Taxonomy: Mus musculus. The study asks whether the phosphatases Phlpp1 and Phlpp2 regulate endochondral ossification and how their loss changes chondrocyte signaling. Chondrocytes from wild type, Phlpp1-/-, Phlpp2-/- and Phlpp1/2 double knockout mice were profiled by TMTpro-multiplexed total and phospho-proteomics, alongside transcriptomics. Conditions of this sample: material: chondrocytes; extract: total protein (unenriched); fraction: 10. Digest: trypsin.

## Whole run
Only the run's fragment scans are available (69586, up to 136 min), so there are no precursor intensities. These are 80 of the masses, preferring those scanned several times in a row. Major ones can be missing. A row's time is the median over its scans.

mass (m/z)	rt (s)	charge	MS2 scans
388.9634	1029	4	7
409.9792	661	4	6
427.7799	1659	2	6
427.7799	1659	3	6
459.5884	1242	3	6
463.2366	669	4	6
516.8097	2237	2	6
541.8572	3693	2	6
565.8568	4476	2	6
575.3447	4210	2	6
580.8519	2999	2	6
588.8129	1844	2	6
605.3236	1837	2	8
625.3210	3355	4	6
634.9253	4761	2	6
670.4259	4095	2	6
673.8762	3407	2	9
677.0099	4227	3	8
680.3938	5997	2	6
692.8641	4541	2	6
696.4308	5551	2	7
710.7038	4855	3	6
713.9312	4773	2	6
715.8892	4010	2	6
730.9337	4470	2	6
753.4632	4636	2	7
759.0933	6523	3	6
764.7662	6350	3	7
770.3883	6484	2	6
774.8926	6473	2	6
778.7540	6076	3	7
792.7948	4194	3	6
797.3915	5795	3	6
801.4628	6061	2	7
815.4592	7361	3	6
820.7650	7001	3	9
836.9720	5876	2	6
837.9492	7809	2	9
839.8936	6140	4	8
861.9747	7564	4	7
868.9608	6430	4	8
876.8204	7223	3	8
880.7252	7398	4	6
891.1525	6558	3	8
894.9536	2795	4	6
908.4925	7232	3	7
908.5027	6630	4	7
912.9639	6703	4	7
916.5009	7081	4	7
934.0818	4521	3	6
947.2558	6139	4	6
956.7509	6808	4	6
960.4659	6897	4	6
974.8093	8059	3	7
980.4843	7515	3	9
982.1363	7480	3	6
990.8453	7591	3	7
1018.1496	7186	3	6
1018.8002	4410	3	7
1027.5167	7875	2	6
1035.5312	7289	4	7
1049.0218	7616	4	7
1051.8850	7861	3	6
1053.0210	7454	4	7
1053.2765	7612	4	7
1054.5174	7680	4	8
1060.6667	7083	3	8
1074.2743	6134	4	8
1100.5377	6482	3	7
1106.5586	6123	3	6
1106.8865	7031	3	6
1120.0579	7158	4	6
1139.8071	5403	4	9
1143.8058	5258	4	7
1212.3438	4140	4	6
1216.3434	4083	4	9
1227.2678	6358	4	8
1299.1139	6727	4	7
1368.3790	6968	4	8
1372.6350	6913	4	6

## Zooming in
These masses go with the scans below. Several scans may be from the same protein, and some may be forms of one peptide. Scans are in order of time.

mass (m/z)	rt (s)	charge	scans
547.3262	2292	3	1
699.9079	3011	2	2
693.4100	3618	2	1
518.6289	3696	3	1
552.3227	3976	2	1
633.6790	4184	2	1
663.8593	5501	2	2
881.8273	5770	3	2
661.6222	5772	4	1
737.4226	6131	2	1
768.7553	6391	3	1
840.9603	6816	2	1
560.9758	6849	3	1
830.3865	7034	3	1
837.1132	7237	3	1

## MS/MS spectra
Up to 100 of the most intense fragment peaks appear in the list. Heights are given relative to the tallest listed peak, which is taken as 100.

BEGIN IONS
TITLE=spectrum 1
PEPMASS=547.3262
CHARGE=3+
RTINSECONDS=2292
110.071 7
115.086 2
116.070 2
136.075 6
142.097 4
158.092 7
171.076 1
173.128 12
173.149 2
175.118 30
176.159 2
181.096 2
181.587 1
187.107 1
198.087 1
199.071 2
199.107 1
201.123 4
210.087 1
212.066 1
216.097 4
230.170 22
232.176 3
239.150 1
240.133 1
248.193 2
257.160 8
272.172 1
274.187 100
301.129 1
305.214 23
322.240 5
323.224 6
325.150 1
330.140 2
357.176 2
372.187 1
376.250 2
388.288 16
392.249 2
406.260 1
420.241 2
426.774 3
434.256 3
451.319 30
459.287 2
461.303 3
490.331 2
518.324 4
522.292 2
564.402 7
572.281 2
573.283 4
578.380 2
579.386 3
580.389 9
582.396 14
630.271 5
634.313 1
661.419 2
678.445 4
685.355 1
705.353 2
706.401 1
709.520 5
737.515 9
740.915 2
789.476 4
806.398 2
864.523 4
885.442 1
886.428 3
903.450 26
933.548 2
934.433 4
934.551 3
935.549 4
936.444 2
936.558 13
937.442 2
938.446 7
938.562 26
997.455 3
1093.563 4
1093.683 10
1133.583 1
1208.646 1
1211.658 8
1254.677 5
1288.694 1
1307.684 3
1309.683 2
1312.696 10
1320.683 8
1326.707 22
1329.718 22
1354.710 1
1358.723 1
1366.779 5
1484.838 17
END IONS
Ranking:
#1 [+304.2071]-K[+304.2071]PTASGTDVR - 95%
Assigned peaks: 274.187 -> y2 | 175.118 -> y1 | 903.450 -> y9 | 305.214 -> intact tag | 1093.683 -> b5 | 737.515 -> b1 | 257.160 -> y2-NH3 | 158.092 -> y1-NH3 | 709.520 -> a1 | 1366.779 -> b8 | 216.097 -> int. ASG | 886.428 -> y9-NH3 | 705.353 -> y7 | 806.398 -> y8 | 357.176 -> int. PTAS | 634.313 -> y6 | 198.087 -> int. ASG-H2O | 885.442 -> y9-H2O | 372.187 -> y3-NH3

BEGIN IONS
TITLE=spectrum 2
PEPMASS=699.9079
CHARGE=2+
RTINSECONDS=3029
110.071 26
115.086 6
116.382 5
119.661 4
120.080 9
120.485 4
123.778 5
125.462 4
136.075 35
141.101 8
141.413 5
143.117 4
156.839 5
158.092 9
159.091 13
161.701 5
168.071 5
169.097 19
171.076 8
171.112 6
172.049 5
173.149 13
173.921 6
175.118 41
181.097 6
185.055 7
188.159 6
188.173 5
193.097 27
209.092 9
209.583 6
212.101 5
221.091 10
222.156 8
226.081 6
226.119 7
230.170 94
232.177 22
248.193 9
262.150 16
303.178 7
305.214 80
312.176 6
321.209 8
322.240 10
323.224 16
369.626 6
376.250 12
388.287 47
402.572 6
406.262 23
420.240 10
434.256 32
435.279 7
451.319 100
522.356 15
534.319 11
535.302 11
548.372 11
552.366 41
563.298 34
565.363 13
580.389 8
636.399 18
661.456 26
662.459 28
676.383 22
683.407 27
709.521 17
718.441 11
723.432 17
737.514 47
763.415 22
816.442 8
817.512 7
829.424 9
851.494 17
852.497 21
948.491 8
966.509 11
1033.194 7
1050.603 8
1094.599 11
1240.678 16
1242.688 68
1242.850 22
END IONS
Ranking:
#1 [+304.2071]-EELSANK[+304.2071] - 25%
#2 [+304.2071]-EESLANK[+304.2071] - 10%
Assigned peaks under the best match: 451.319 -> y1 | 305.214 -> intact tag | 563.298 -> b2 | 434.256 -> b1 | 406.262 -> a1 | 676.383 -> b3 | 763.415 -> b4 | 636.399 -> y3 | 723.432 -> y4 | 565.363 -> y2 | 535.302 -> a2 | 816.442 -> b5-H2O | 948.491 -> b6

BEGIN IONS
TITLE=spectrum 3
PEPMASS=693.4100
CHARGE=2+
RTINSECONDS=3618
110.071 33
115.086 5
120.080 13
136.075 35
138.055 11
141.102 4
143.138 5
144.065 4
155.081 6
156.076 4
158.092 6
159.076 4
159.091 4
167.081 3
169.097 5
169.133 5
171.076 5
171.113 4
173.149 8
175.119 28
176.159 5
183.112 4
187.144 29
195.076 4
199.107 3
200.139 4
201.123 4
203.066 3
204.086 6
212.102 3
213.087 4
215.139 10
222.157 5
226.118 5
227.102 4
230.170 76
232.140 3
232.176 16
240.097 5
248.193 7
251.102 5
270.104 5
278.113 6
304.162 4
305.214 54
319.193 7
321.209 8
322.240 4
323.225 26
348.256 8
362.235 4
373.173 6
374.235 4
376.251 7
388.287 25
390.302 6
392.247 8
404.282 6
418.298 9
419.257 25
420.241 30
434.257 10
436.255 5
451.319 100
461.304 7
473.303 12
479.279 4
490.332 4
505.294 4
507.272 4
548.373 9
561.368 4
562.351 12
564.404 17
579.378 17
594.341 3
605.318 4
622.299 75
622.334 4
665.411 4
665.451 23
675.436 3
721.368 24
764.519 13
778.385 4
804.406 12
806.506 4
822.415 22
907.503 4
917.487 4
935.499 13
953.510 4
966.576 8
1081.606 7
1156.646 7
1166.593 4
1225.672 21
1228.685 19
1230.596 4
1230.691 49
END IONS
Ranking:
#1 [+304.2071]-DSDVTLK[+304.2071] - 99%
Assigned peaks: 451.319 -> y1 | 622.299 -> b3 | 305.214 -> intact tag | 420.241 -> b1 | 721.368 -> b4 | 665.451 -> y3 | 822.415 -> b5 | 564.404 -> y2 | 764.519 -> y4 | 935.499 -> b6 | 804.406 -> b5-H2O | 966.576 -> y6 | 392.247 -> a1 | 479.279 -> a2 | 917.487 -> b6-H2O | 507.272 -> b2 | 907.503 -> a6

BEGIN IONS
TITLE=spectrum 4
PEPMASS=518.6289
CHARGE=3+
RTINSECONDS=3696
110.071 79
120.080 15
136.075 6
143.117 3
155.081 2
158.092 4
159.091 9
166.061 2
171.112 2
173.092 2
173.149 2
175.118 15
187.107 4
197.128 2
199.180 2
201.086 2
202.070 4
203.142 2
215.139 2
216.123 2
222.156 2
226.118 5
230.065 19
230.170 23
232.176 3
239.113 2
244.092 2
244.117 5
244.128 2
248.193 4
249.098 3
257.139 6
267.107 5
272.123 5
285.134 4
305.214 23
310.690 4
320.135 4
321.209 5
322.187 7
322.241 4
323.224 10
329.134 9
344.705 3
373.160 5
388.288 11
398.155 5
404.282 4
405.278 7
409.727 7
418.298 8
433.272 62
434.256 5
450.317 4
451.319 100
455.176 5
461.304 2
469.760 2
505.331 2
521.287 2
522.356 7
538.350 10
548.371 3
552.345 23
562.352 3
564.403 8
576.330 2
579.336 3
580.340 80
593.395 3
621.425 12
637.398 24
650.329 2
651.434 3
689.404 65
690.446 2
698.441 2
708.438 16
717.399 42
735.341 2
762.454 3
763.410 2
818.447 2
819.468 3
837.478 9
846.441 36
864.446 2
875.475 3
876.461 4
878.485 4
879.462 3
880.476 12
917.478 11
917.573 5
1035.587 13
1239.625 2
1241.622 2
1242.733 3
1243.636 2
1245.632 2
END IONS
Ranking:
#1 [+304.2071]-QFHEAWK[+304.2071] - 99%
Assigned peaks: 451.319 -> y1 | 580.340 -> b2 | 110.071 -> H immonium | 689.404 -> a3 | 433.272 -> b1 | 717.399 -> b3 | 846.441 -> b4 | 637.398 -> y2 | 305.214 -> intact tag | 552.345 -> a2 | 708.438 -> y3 | 120.080 -> F immonium | 917.478 -> b5 | 837.478 -> y4 | 159.091 -> W immonium | 405.278 -> a1 | 257.139 -> int. FH-CO | 267.107 -> int. HE | 285.134 -> int. FH | 310.690 -> y2-NH3^2+ | 249.098 -> int. HE-H2O | 819.468 -> y4-H2O | 818.447 -> a4 | 173.092 -> int. EA-CO | 201.086 -> int. EA | 239.113 -> int. HE-CO

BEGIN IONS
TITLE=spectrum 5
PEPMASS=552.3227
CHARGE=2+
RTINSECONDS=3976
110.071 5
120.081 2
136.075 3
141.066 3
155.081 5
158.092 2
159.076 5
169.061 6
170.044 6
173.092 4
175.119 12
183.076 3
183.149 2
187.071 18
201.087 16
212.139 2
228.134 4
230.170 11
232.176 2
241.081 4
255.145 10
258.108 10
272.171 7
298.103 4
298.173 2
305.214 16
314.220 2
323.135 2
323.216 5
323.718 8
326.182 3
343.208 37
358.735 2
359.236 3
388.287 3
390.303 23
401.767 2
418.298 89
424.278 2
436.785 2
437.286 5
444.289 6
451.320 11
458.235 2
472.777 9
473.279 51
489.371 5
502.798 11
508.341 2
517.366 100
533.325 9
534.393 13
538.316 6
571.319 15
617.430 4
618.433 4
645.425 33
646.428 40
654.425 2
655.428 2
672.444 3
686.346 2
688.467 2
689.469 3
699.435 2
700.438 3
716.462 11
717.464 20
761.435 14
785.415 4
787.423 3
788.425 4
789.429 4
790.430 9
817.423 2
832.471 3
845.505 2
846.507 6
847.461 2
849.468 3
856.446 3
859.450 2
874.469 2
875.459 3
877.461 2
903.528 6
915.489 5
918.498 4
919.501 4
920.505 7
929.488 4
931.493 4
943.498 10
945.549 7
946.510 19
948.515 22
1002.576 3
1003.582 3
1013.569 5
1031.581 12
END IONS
Ranking:
#1 [+304.2071]-LDIDAPR - 99%
Assigned peaks: 418.298 -> b1 | 343.208 -> y3 | 390.303 -> a1 | 305.214 -> intact tag | 571.319 -> y5 | 761.435 -> b4 | 175.119 -> y1 | 255.145 -> y2-NH3 | 533.325 -> b2 | 272.171 -> y2 | 832.471 -> b5 | 326.182 -> y3-NH3 | 158.092 -> y1-NH3 | 686.346 -> y6 | 458.235 -> y4

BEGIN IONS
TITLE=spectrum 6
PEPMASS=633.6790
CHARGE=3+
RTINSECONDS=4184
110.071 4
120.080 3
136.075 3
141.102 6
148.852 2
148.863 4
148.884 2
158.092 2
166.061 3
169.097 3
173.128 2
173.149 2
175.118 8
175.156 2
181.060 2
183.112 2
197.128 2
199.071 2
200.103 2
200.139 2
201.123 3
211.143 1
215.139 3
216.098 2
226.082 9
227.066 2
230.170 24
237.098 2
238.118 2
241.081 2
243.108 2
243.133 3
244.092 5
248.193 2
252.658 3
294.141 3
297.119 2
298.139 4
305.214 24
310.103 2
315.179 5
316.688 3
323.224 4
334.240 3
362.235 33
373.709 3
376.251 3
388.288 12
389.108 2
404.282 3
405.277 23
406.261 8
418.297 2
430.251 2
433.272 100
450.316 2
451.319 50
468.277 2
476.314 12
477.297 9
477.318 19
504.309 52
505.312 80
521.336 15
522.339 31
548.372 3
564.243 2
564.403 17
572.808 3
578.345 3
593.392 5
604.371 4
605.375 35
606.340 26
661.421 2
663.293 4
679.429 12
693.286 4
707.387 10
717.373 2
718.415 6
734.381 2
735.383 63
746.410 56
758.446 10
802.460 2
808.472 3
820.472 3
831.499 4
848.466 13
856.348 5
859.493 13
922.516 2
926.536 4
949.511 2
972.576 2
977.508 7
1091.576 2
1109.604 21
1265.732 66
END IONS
Ranking:
#1 [+304.2071]-TAEELENEDLK[+304.2071] - 99%
Assigned peaks: 735.383 -> b4 | 451.319 -> y1 | 606.340 -> b3 | 305.214 -> intact tag | 564.403 -> y2 | 848.466 -> b5 | 679.429 -> y3 | 707.387 -> a4 | 477.297 -> b2 | 406.261 -> b1 | 977.508 -> b6 | 808.472 -> y4 | 578.345 -> a3 | 820.472 -> a5 | 717.373 -> b4-H2O | 661.421 -> y3-H2O | 922.516 -> y5 | 949.511 -> a6

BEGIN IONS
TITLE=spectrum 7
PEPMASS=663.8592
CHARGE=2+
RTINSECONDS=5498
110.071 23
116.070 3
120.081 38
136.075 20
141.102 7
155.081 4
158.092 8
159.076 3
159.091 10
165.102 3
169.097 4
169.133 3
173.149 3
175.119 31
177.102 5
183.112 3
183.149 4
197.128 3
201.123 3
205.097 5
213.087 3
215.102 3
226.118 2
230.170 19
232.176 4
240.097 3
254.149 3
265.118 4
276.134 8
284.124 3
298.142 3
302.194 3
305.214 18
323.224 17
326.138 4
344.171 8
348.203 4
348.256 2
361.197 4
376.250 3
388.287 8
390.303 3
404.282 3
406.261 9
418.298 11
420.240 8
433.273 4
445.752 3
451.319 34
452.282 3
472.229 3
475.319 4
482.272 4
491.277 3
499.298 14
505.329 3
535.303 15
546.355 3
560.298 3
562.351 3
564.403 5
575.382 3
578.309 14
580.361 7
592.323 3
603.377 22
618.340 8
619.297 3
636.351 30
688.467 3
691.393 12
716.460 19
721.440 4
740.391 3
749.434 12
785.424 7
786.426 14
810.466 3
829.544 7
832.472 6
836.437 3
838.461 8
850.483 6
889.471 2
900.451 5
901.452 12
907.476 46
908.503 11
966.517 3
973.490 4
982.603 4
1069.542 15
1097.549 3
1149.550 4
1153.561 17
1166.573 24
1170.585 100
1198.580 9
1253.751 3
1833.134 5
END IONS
Ranking:
#1 [+304.2071]-DASIFQWR - 99%
Assigned peaks: 907.476 -> y7 | 120.081 -> F immonium | 175.119 -> y1 | 305.214 -> intact tag | 578.309 -> b3 | 691.393 -> b4 | 159.091 -> W immonium | 344.171 -> y2-NH3 | 420.240 -> b1 | 838.461 -> b5 | 158.092 -> y1-NH3 | 361.197 -> y2 | 966.517 -> b6 | 560.298 -> b3-H2O | 836.437 -> y6 | 491.277 -> b2 | 619.297 -> y4-NH3 | 472.229 -> y3-NH3 | 810.466 -> a5 | 889.471 -> y7-H2O

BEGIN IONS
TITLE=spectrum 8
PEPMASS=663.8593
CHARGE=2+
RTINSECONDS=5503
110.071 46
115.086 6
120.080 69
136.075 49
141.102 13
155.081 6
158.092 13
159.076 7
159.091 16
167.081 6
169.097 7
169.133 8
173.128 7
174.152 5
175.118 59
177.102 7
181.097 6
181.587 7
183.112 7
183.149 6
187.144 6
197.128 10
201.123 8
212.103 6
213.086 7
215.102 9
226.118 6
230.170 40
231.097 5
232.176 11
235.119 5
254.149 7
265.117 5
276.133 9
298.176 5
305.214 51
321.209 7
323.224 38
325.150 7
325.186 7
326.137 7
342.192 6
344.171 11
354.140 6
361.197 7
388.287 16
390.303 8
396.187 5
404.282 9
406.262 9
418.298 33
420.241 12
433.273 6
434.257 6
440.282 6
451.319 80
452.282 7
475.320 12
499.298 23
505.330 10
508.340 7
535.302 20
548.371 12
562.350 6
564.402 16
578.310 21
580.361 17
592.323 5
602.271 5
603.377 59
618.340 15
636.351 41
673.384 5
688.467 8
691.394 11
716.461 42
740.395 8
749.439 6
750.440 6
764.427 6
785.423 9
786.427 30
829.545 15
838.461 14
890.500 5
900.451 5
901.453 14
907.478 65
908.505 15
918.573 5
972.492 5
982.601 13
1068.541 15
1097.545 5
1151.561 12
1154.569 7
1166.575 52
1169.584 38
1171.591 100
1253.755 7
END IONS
The same precursor as scan 7 and at about the same time. The peaks in common include scan 7's b1, b3, b4, b5, y1, y2 and y7.
Ranking:
#1 [+304.2071]-DASIFQWR - 99%
Assigned peaks: 120.080 -> F immonium | 907.478 -> y7 | 175.118 -> y1 | 305.214 -> intact tag | 578.310 -> b3 | 159.091 -> W immonium | 838.461 -> b5 | 158.092 -> y1-NH3 | 420.241 -> b1 | 344.171 -> y2-NH3 | 691.394 -> b4 | 361.197 -> y2 | 673.384 -> b4-H2O

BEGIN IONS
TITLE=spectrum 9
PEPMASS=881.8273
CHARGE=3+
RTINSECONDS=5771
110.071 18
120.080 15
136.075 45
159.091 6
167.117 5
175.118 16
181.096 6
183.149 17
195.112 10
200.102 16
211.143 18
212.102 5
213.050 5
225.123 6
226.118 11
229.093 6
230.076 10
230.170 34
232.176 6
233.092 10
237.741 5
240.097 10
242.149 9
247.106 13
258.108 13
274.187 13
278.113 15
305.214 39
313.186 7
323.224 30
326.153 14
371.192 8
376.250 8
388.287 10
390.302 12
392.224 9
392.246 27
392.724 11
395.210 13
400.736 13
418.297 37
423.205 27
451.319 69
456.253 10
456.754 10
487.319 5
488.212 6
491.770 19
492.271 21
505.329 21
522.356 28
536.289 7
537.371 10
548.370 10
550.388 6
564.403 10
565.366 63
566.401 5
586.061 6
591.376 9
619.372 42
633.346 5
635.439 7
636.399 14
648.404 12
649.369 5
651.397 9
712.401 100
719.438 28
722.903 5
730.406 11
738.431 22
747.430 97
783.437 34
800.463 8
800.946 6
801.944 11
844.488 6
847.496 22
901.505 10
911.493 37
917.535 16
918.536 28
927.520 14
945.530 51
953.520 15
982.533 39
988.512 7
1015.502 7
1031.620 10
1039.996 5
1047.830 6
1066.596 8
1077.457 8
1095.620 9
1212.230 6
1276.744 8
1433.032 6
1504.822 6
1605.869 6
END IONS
Ranking:
#1 [+304.2071]-SLNQPTPPPMPILSQSEAK[+304.2071] - 99%
Assigned peaks: 747.430 -> b4 | 451.319 -> y1 | 945.530 -> b6 | 619.372 -> b3 | 305.214 -> intact tag | 522.356 -> y2 | 719.438 -> a4 | 423.205 -> int. PPPM | 392.246 -> b1 | 738.431 -> y4 | 505.329 -> b2 | 917.535 -> a6 | 953.520 -> y6 | 927.520 -> b6-H2O | 326.153 -> int. PPM | 730.406 -> b4-NH3 | 651.397 -> y3 | 591.376 -> a3 | 1066.596 -> y7 | 1276.744 -> y9 | 536.289 -> int. PPMPI | 1504.822 -> y11 | 844.488 -> b5 | 487.319 -> b2-H2O | 649.369 -> int. PPMPIL

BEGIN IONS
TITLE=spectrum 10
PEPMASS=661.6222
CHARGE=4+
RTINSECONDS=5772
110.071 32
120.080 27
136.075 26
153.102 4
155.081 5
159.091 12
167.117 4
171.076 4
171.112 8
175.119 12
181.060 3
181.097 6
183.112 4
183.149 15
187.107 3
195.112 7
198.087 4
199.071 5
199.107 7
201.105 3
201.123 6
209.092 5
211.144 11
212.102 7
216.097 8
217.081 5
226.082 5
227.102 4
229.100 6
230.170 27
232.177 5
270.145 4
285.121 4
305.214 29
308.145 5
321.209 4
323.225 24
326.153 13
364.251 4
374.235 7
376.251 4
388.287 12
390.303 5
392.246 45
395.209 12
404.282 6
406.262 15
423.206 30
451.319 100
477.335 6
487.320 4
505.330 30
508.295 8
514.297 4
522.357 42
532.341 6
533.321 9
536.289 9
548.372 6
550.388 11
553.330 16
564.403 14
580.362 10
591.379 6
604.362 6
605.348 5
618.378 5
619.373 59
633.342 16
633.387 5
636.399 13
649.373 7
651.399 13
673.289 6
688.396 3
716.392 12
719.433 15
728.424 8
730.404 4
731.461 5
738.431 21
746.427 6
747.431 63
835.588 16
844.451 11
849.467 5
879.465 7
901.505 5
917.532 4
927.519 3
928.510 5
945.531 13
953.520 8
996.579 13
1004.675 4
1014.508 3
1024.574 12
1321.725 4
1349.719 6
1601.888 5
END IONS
The same neutral mass as scan 9, at another charge and at about the same time. Shared peaks include scan 9's b3, b4, b6, y1, y2, y3, y4 and y6.
Ranking:
#1 [+304.2071]-SLNQPTPPPMPILSQSEAK[+304.2071] - 99%
Assigned peaks: 451.319 -> y1 | 747.431 -> b4 | 619.373 -> b3 | 392.246 -> b1 | 522.357 -> y2 | 505.330 -> b2 | 423.206 -> int. PPPM | 305.214 -> intact tag | 738.431 -> y4 | 633.342 -> int. PPPMPI | 719.433 -> a4 | 651.399 -> y3 | 945.531 -> b6 | 326.153 -> int. PPM | 1024.574 -> b7-H2O | 536.289 -> int. PPMPI | 953.520 -> y6 | 649.373 -> int. PPMPIL | 1349.719 -> b10-H2O | 591.379 -> a3 | 477.335 -> a2 | 633.387 -> y3-H2O | 849.467 -> y5-NH3 | 1601.888 -> y12 | 928.510 -> b6-NH3 | 917.532 -> a6 | 730.404 -> b4-NH3 | 487.320 -> b2-H2O | 364.251 -> a1 | 927.519 -> b6-H2O

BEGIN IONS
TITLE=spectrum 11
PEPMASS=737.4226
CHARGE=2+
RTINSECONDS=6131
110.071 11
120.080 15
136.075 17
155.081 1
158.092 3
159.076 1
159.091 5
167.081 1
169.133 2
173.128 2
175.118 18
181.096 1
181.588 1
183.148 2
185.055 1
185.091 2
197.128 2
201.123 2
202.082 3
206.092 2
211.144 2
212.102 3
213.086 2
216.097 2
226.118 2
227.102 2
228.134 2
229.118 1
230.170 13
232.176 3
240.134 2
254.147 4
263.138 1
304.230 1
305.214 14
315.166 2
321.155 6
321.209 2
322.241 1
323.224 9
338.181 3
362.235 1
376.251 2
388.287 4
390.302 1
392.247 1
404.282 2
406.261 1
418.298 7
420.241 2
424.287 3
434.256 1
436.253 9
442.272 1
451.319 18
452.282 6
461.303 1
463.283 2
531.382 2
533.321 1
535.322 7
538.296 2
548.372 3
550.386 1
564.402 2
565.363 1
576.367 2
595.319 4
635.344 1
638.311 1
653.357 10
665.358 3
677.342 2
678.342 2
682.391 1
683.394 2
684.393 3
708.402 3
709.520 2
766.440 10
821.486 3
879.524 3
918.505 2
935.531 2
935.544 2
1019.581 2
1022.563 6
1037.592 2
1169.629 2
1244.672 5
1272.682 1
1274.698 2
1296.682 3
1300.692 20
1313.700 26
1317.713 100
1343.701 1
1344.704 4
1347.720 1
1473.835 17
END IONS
Ranking:
#1 [+304.2071]-FSNLLGTVYR - 99%
Assigned peaks: 175.118 -> y1 | 136.075 -> Y immonium | 1473.835 -> precursor | 120.080 -> F immonium | 305.214 -> intact tag | 653.357 -> b3 | 766.440 -> b4 | 1022.563 -> y9 | 452.282 -> b1 | 321.155 -> y2-NH3 | 595.319 -> y5 | 424.287 -> a1 | 821.486 -> y7 | 708.402 -> y6 | 338.181 -> y2 | 879.524 -> b5 | 158.092 -> y1-NH3 | 918.505 -> y8-NH3 | 315.166 -> int. SNL | 1037.592 -> b7 | 1019.581 -> b7-H2O | 935.531 -> y8 | 538.296 -> y4 | 635.344 -> b3-H2O

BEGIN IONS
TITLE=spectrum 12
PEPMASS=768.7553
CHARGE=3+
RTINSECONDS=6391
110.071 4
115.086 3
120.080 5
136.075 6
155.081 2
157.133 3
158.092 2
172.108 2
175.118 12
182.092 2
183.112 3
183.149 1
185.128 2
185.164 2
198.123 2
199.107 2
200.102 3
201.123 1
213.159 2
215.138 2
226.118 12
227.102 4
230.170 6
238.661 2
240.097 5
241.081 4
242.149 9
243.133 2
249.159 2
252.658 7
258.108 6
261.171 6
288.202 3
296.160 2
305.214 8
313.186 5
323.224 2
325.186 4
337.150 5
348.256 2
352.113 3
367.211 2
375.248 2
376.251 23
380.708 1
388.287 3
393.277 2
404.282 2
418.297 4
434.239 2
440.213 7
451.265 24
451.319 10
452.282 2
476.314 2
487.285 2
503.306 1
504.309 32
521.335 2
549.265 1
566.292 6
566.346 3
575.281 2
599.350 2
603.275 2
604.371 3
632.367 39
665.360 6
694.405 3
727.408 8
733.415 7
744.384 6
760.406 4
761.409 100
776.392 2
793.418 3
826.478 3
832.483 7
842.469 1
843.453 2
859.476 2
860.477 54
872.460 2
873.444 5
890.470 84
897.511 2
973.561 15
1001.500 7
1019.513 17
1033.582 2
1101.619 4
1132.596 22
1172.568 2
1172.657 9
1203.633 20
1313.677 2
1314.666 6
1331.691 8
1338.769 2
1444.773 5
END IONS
Ranking:
#1 [+304.2071]-AQQEVLQALEPQVDYLR - 99%
Assigned peaks: 761.409 -> b4 | 890.470 -> y7 | 860.477 -> b5 | 632.367 -> b3 | 504.309 -> b2 | 451.265 -> y3 | 376.251 -> b1 | 1132.596 -> y9 | 1203.633 -> y10 | 1019.513 -> y8 | 973.561 -> b6 | 226.118 -> int. PQ | 175.118 -> y1 | 242.149 -> int. LQ | 1172.657 -> b8 | 305.214 -> intact tag | 1331.691 -> y11 | 832.483 -> a5 | 440.213 -> int. PQVD | 733.415 -> a4 | 1001.500 -> y8-H2O | 258.108 -> int. QE | 136.075 -> Y immonium | 744.384 -> b4-NH3 | 566.292 -> y4 | 665.360 -> y5 | 1314.666 -> y11-NH3 | 313.186 -> int. LQA | 873.444 -> y7-NH3 | 1444.773 -> y12 | 240.097 -> int. QE-H2O | 1101.619 -> b7 | 325.186 -> int. PQV | 227.102 -> int. EP | 793.418 -> y6 | 288.202 -> y2 | 200.102 -> int. QA | 604.371 -> a3 | 157.133 -> int. AL-CO | 198.123 -> int. PQ-CO | 603.275 -> int. PQVDY | 348.256 -> a1 | 185.164 -> int. VL-CO | 158.092 -> y1-NH3 | 1313.677 -> y11-H2O | 776.392 -> y6-NH3 | 243.133 -> int. LE | 434.239 -> y3-NH3 | 185.128 -> int. AL | 199.107 -> int. EP-CO | 213.159 -> int. VL | 476.314 -> a2 | 172.108 -> int. QA-CO | 215.138 -> int. LE-CO | 843.453 -> b5-NH3 | 487.285 -> b2-NH3 | 872.460 -> y7-H2O | 549.265 -> y4-NH3 | 842.469 -> b5-H2O
Further peaks fit a co-eluting peptide: [+304.2071]-FFQVAC[+57.0215]DVPELQDK[+304.2071]/3 at m/z 768.74, with 451.319 -> y1 | 566.346 -> y2 | 599.350 -> b2 | 694.405 -> y3 | 727.408 -> b3 | 826.478 -> b4 | 897.511 -> b5 | 1033.582 -> y6 | 1172.568 -> b7

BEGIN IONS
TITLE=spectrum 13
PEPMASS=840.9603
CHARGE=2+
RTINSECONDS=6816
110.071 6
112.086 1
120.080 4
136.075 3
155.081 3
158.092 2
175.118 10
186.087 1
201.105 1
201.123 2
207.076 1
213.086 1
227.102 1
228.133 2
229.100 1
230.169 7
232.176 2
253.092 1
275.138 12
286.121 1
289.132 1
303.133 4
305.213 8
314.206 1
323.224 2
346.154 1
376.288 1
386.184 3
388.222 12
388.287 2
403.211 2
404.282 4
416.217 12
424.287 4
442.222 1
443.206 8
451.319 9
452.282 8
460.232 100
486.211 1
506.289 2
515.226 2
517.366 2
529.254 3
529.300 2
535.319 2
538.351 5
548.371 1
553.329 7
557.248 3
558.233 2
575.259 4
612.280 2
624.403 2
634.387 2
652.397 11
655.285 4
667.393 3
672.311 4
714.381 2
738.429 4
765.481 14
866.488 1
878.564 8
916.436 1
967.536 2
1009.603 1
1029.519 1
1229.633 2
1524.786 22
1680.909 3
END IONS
Ranking:
#1 [+304.2071]-FTVLLMPN[+0.9840]GPMR - 99%
Assigned peaks: 460.232 -> y4 | 765.481 -> b4 | 652.397 -> b3 | 175.118 -> y1 | 878.564 -> b5 | 443.206 -> y4-NH3 | 305.213 -> intact tag | 452.282 -> b1 | 553.329 -> b2 | 575.259 -> y5 | 655.285 -> y6-NH3 | 120.080 -> F immonium | 424.287 -> a1 | 672.311 -> y6 | 155.081 -> int. GP | 1680.909 -> precursor | 386.184 -> y3-NH3 | 624.403 -> a3 | 158.092 -> y1-NH3 | 201.123 -> int. TV | 403.211 -> y3 | 535.319 -> b2-H2O | 634.387 -> b3-H2O | 558.233 -> y5-NH3 | 1229.633 -> y11 | 1009.603 -> b6 | 1029.519 -> y9 | 442.222 -> y4-H2O | 213.086 -> int. PN[+0.9840] | 201.105 -> int. MP-CO | 289.132 -> y2-NH3 | 916.436 -> y8 | 314.206 -> int. TVL | 112.086 -> R-NH3 immonium | 286.121 -> int. GPM | 229.100 -> int. MP

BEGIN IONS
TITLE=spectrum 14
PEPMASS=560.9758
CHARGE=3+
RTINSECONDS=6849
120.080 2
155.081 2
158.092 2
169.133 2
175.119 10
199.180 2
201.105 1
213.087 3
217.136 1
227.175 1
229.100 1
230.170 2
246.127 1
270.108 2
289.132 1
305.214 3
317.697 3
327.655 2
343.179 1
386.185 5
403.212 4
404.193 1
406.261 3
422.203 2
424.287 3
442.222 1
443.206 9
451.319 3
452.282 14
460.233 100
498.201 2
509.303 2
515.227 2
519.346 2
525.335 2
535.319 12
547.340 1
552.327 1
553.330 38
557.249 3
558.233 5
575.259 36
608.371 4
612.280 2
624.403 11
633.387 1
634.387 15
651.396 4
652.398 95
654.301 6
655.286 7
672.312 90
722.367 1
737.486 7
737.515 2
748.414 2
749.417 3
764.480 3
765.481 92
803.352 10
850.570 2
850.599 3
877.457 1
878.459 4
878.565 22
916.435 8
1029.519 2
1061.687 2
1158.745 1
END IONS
The same neutral mass as scan 13, at another charge. Shared peaks include scan 13's b5, y1, y3, y4, y5, y6, y8 and y9.
Ranking:
#1 [+304.2071]-FTVLLMPN[+0.9840]GPMR - 99%
Assigned peaks: 460.233 -> y4 | 652.398 -> b3 | 765.481 -> b4 | 672.312 -> y6 | 553.330 -> b2 | 575.259 -> y5 | 878.565 -> b5 | 634.387 -> b3-H2O | 452.282 -> b1 | 535.319 -> b2-H2O | 624.403 -> a3 | 175.119 -> y1 | 803.352 -> y7 | 443.206 -> y4-NH3 | 916.435 -> y8 | 655.286 -> y6-NH3 | 737.486 -> a4 | 386.185 -> y3-NH3 | 558.233 -> y5-NH3 | 403.212 -> y3 | 305.214 -> intact tag | 213.087 -> int. PN[+0.9840] | 424.287 -> a1 | 270.108 -> int. PN[+0.9840]G | 850.570 -> a5 | 120.080 -> F immonium | 155.081 -> int. GP | 525.335 -> a2 | 1029.519 -> y9 | 498.201 -> int. PN[+0.9840]GPM | 199.180 -> int. LL-CO | 158.092 -> y1-NH3 | 229.100 -> int. MP | 201.105 -> int. MP-CO | 227.175 -> int. LL | 442.222 -> y4-H2O | 289.132 -> y2-NH3

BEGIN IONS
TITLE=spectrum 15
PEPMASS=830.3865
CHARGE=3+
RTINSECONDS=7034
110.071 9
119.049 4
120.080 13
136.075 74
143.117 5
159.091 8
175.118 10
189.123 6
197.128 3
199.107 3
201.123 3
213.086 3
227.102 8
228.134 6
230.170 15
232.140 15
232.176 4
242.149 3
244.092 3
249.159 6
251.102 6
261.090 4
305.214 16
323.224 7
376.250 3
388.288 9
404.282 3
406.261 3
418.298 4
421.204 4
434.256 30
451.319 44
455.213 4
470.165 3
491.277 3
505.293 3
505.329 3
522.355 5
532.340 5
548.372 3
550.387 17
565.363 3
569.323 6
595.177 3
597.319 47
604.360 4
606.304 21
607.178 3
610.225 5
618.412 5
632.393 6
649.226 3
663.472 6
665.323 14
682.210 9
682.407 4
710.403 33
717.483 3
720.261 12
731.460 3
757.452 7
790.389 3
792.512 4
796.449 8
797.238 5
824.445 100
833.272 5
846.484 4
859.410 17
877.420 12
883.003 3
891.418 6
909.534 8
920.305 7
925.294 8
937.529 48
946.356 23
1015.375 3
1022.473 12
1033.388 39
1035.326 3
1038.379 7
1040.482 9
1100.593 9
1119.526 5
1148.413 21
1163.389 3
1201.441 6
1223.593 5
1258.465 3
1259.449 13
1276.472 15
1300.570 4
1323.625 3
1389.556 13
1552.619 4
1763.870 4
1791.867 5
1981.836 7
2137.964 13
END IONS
Ranking:
#1 [+304.2071]-EYLNLYLQDSPEAC[+57.0215]DYGL with a sodium ion in place of a proton (+21.982 Da); the site is not settled - 90%
Assigned peaks: 824.445 -> b4 | 136.075 -> Y immonium | 937.529 -> b5 | 597.319 -> b2 | 1033.388 -> y9 | 710.403 -> b3 | 434.256 -> b1 | 946.356 -> y8 | 1148.413 -> y10 | 305.214 -> intact tag | 1276.472 -> y11 | 2137.964 -> b15 | 1389.556 -> y12 | 1259.449 -> y11-NH3 | 720.261 -> y6 | 1100.593 -> b6 | 909.534 -> a5 | 227.102 -> int. PE | 796.449 -> a4 | 569.323 -> a2 | 189.123 -> y2 | 228.134 -> int. LN | 682.407 -> a3 | 1552.619 -> y13 | 406.261 -> a1 | 244.092 -> int. QD | 1015.375 -> y9-H2O | 199.107 -> int. PE-CO | 1258.465 -> y11-H2O | 649.226 -> y5 | 595.177 -> int. PEAC[+57.0215]D[+21.9819] | 242.149 -> int. LQ

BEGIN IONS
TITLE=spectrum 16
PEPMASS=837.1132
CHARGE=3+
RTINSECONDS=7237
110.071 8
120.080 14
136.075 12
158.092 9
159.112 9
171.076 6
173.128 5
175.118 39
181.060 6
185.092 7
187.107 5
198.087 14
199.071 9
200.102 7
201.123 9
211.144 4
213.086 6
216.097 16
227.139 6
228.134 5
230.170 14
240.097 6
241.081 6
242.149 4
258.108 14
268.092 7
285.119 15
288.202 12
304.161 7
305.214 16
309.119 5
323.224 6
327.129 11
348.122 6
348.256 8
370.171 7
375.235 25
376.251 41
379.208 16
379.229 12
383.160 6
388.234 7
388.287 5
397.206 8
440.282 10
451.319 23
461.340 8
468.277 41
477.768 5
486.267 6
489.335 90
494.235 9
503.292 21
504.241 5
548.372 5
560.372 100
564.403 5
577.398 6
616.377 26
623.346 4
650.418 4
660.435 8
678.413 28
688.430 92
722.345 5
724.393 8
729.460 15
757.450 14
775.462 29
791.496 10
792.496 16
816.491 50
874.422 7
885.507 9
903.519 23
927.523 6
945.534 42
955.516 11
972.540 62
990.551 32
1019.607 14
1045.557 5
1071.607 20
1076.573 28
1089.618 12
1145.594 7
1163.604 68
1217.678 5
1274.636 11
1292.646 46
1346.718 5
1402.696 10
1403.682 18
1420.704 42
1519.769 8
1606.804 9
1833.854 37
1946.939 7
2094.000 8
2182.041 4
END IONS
Ranking:
#1 [+304.2071]-AIAQSQSVQESMESLLQSIR - 99%
Assigned peaks: 560.372 -> b3 | 688.430 -> b4 | 489.335 -> b2 | 1163.604 -> y10 | 972.540 -> b7-H2O | 816.491 -> y7 | 1292.646 -> y11 | 945.534 -> y8 | 1420.704 -> y12 | 376.251 -> b1 | 175.118 -> y1 | 990.551 -> b7 | 775.462 -> b5 | 1076.573 -> y9 | 616.377 -> y5 | 375.235 -> y3 | 903.519 -> b6 | 503.292 -> y4 | 1071.607 -> b8-H2O | 1403.682 -> y12-NH3 | 216.097 -> int. QS | 305.214 -> intact tag | 729.460 -> y6 | 198.087 -> int. QS-H2O | 258.108 -> int. QE | 757.450 -> b5-H2O | 288.202 -> y2 | 1089.618 -> b8 | 1274.636 -> y11-H2O | 1402.696 -> y12-H2O | 885.507 -> b6-H2O | 201.123 -> int. SL | 1606.804 -> y14 | 159.112 -> int. SV-CO | 158.092 -> y1-NH3 | 348.256 -> a1 | 461.340 -> a2 | 1519.769 -> y13 | 660.435 -> a4 | 200.102 -> int. AQ | 1145.594 -> y10-H2O | 486.267 -> y4-NH3 | 240.097 -> int. QE-H2O | 348.122 -> int. ESM | 927.523 -> y8-H2O | 1346.718 -> b10 | 173.128 -> int. SL-CO | 228.134 -> int. VQ | 1217.678 -> b9 | 187.107 -> int. SV | 242.149 -> int. LQ

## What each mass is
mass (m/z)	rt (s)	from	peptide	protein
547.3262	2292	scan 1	[+304.2071]-K[+304.2071]PTASGTDVR	Ehmt1
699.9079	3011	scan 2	[+304.2071]-EELSANK[+304.2071] (only a guess)	-
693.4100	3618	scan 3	[+304.2071]-DSDVTLK[+304.2071]	Ehmt1
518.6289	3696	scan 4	[+304.2071]-QFHEAWK[+304.2071]	Macf1
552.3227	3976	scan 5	[+304.2071]-LDIDAPR	Sec14l1
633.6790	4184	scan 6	[+304.2071]-TAEELENEDLK[+304.2071]	Sec14l1
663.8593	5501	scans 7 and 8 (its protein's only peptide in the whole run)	[+304.2071]-DASIFQWR	Eml3 (rests on one peptide)
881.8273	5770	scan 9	[+304.2071]-SLNQPTPPPMPILSQSEAK[+304.2071]	Macf1
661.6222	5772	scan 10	[+304.2071]-SLNQPTPPPMPILSQSEAK[+304.2071]	Macf1
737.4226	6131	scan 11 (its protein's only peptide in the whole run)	[+304.2071]-FSNLLGTVYR	Pwp2 (rests on one peptide)
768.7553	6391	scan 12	[+304.2071]-AQQEVLQALEPQVDYLR	Macf1
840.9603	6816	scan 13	[+304.2071]-FTVLLMPN[+0.9840]GPMR	Pa2g4
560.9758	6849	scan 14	[+304.2071]-FTVLLMPN[+0.9840]GPMR	Pa2g4
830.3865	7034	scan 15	[+304.2071]-EYLNLYLQDSPEAC[+57.0215]DYGL with a sodium ion in place of a proton (+21.982 Da) (unlocalised)	Gsto1
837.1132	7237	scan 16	[+304.2071]-AIAQSQSVQESMESLLQSIR	Macf1

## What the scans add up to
- Scans 1 and 3: 2 peptides of Histone-lysine N-methyltransferase EHMT1 (Ehmt1, Q5DW34). These scans cover residues 191-200 and 960-966 of its 1296 residues.
- Scans 4, 9, 10, 12 and 16: 4 peptides of Microtubule-actin cross-linking factor 1, isoforms 1/2/3/4 (Macf1, Q9QXZ0). These scans cover residues 4072-4091, 5018-5034, 6511-6517 and 6923-6941 of its 7354 residues.
- Scans 5 and 6: 2 peptides of SEC14-like protein 1 (Sec14l1, A8Y5H7). These scans cover residues 61-67 and 508-518 of its 715 residues.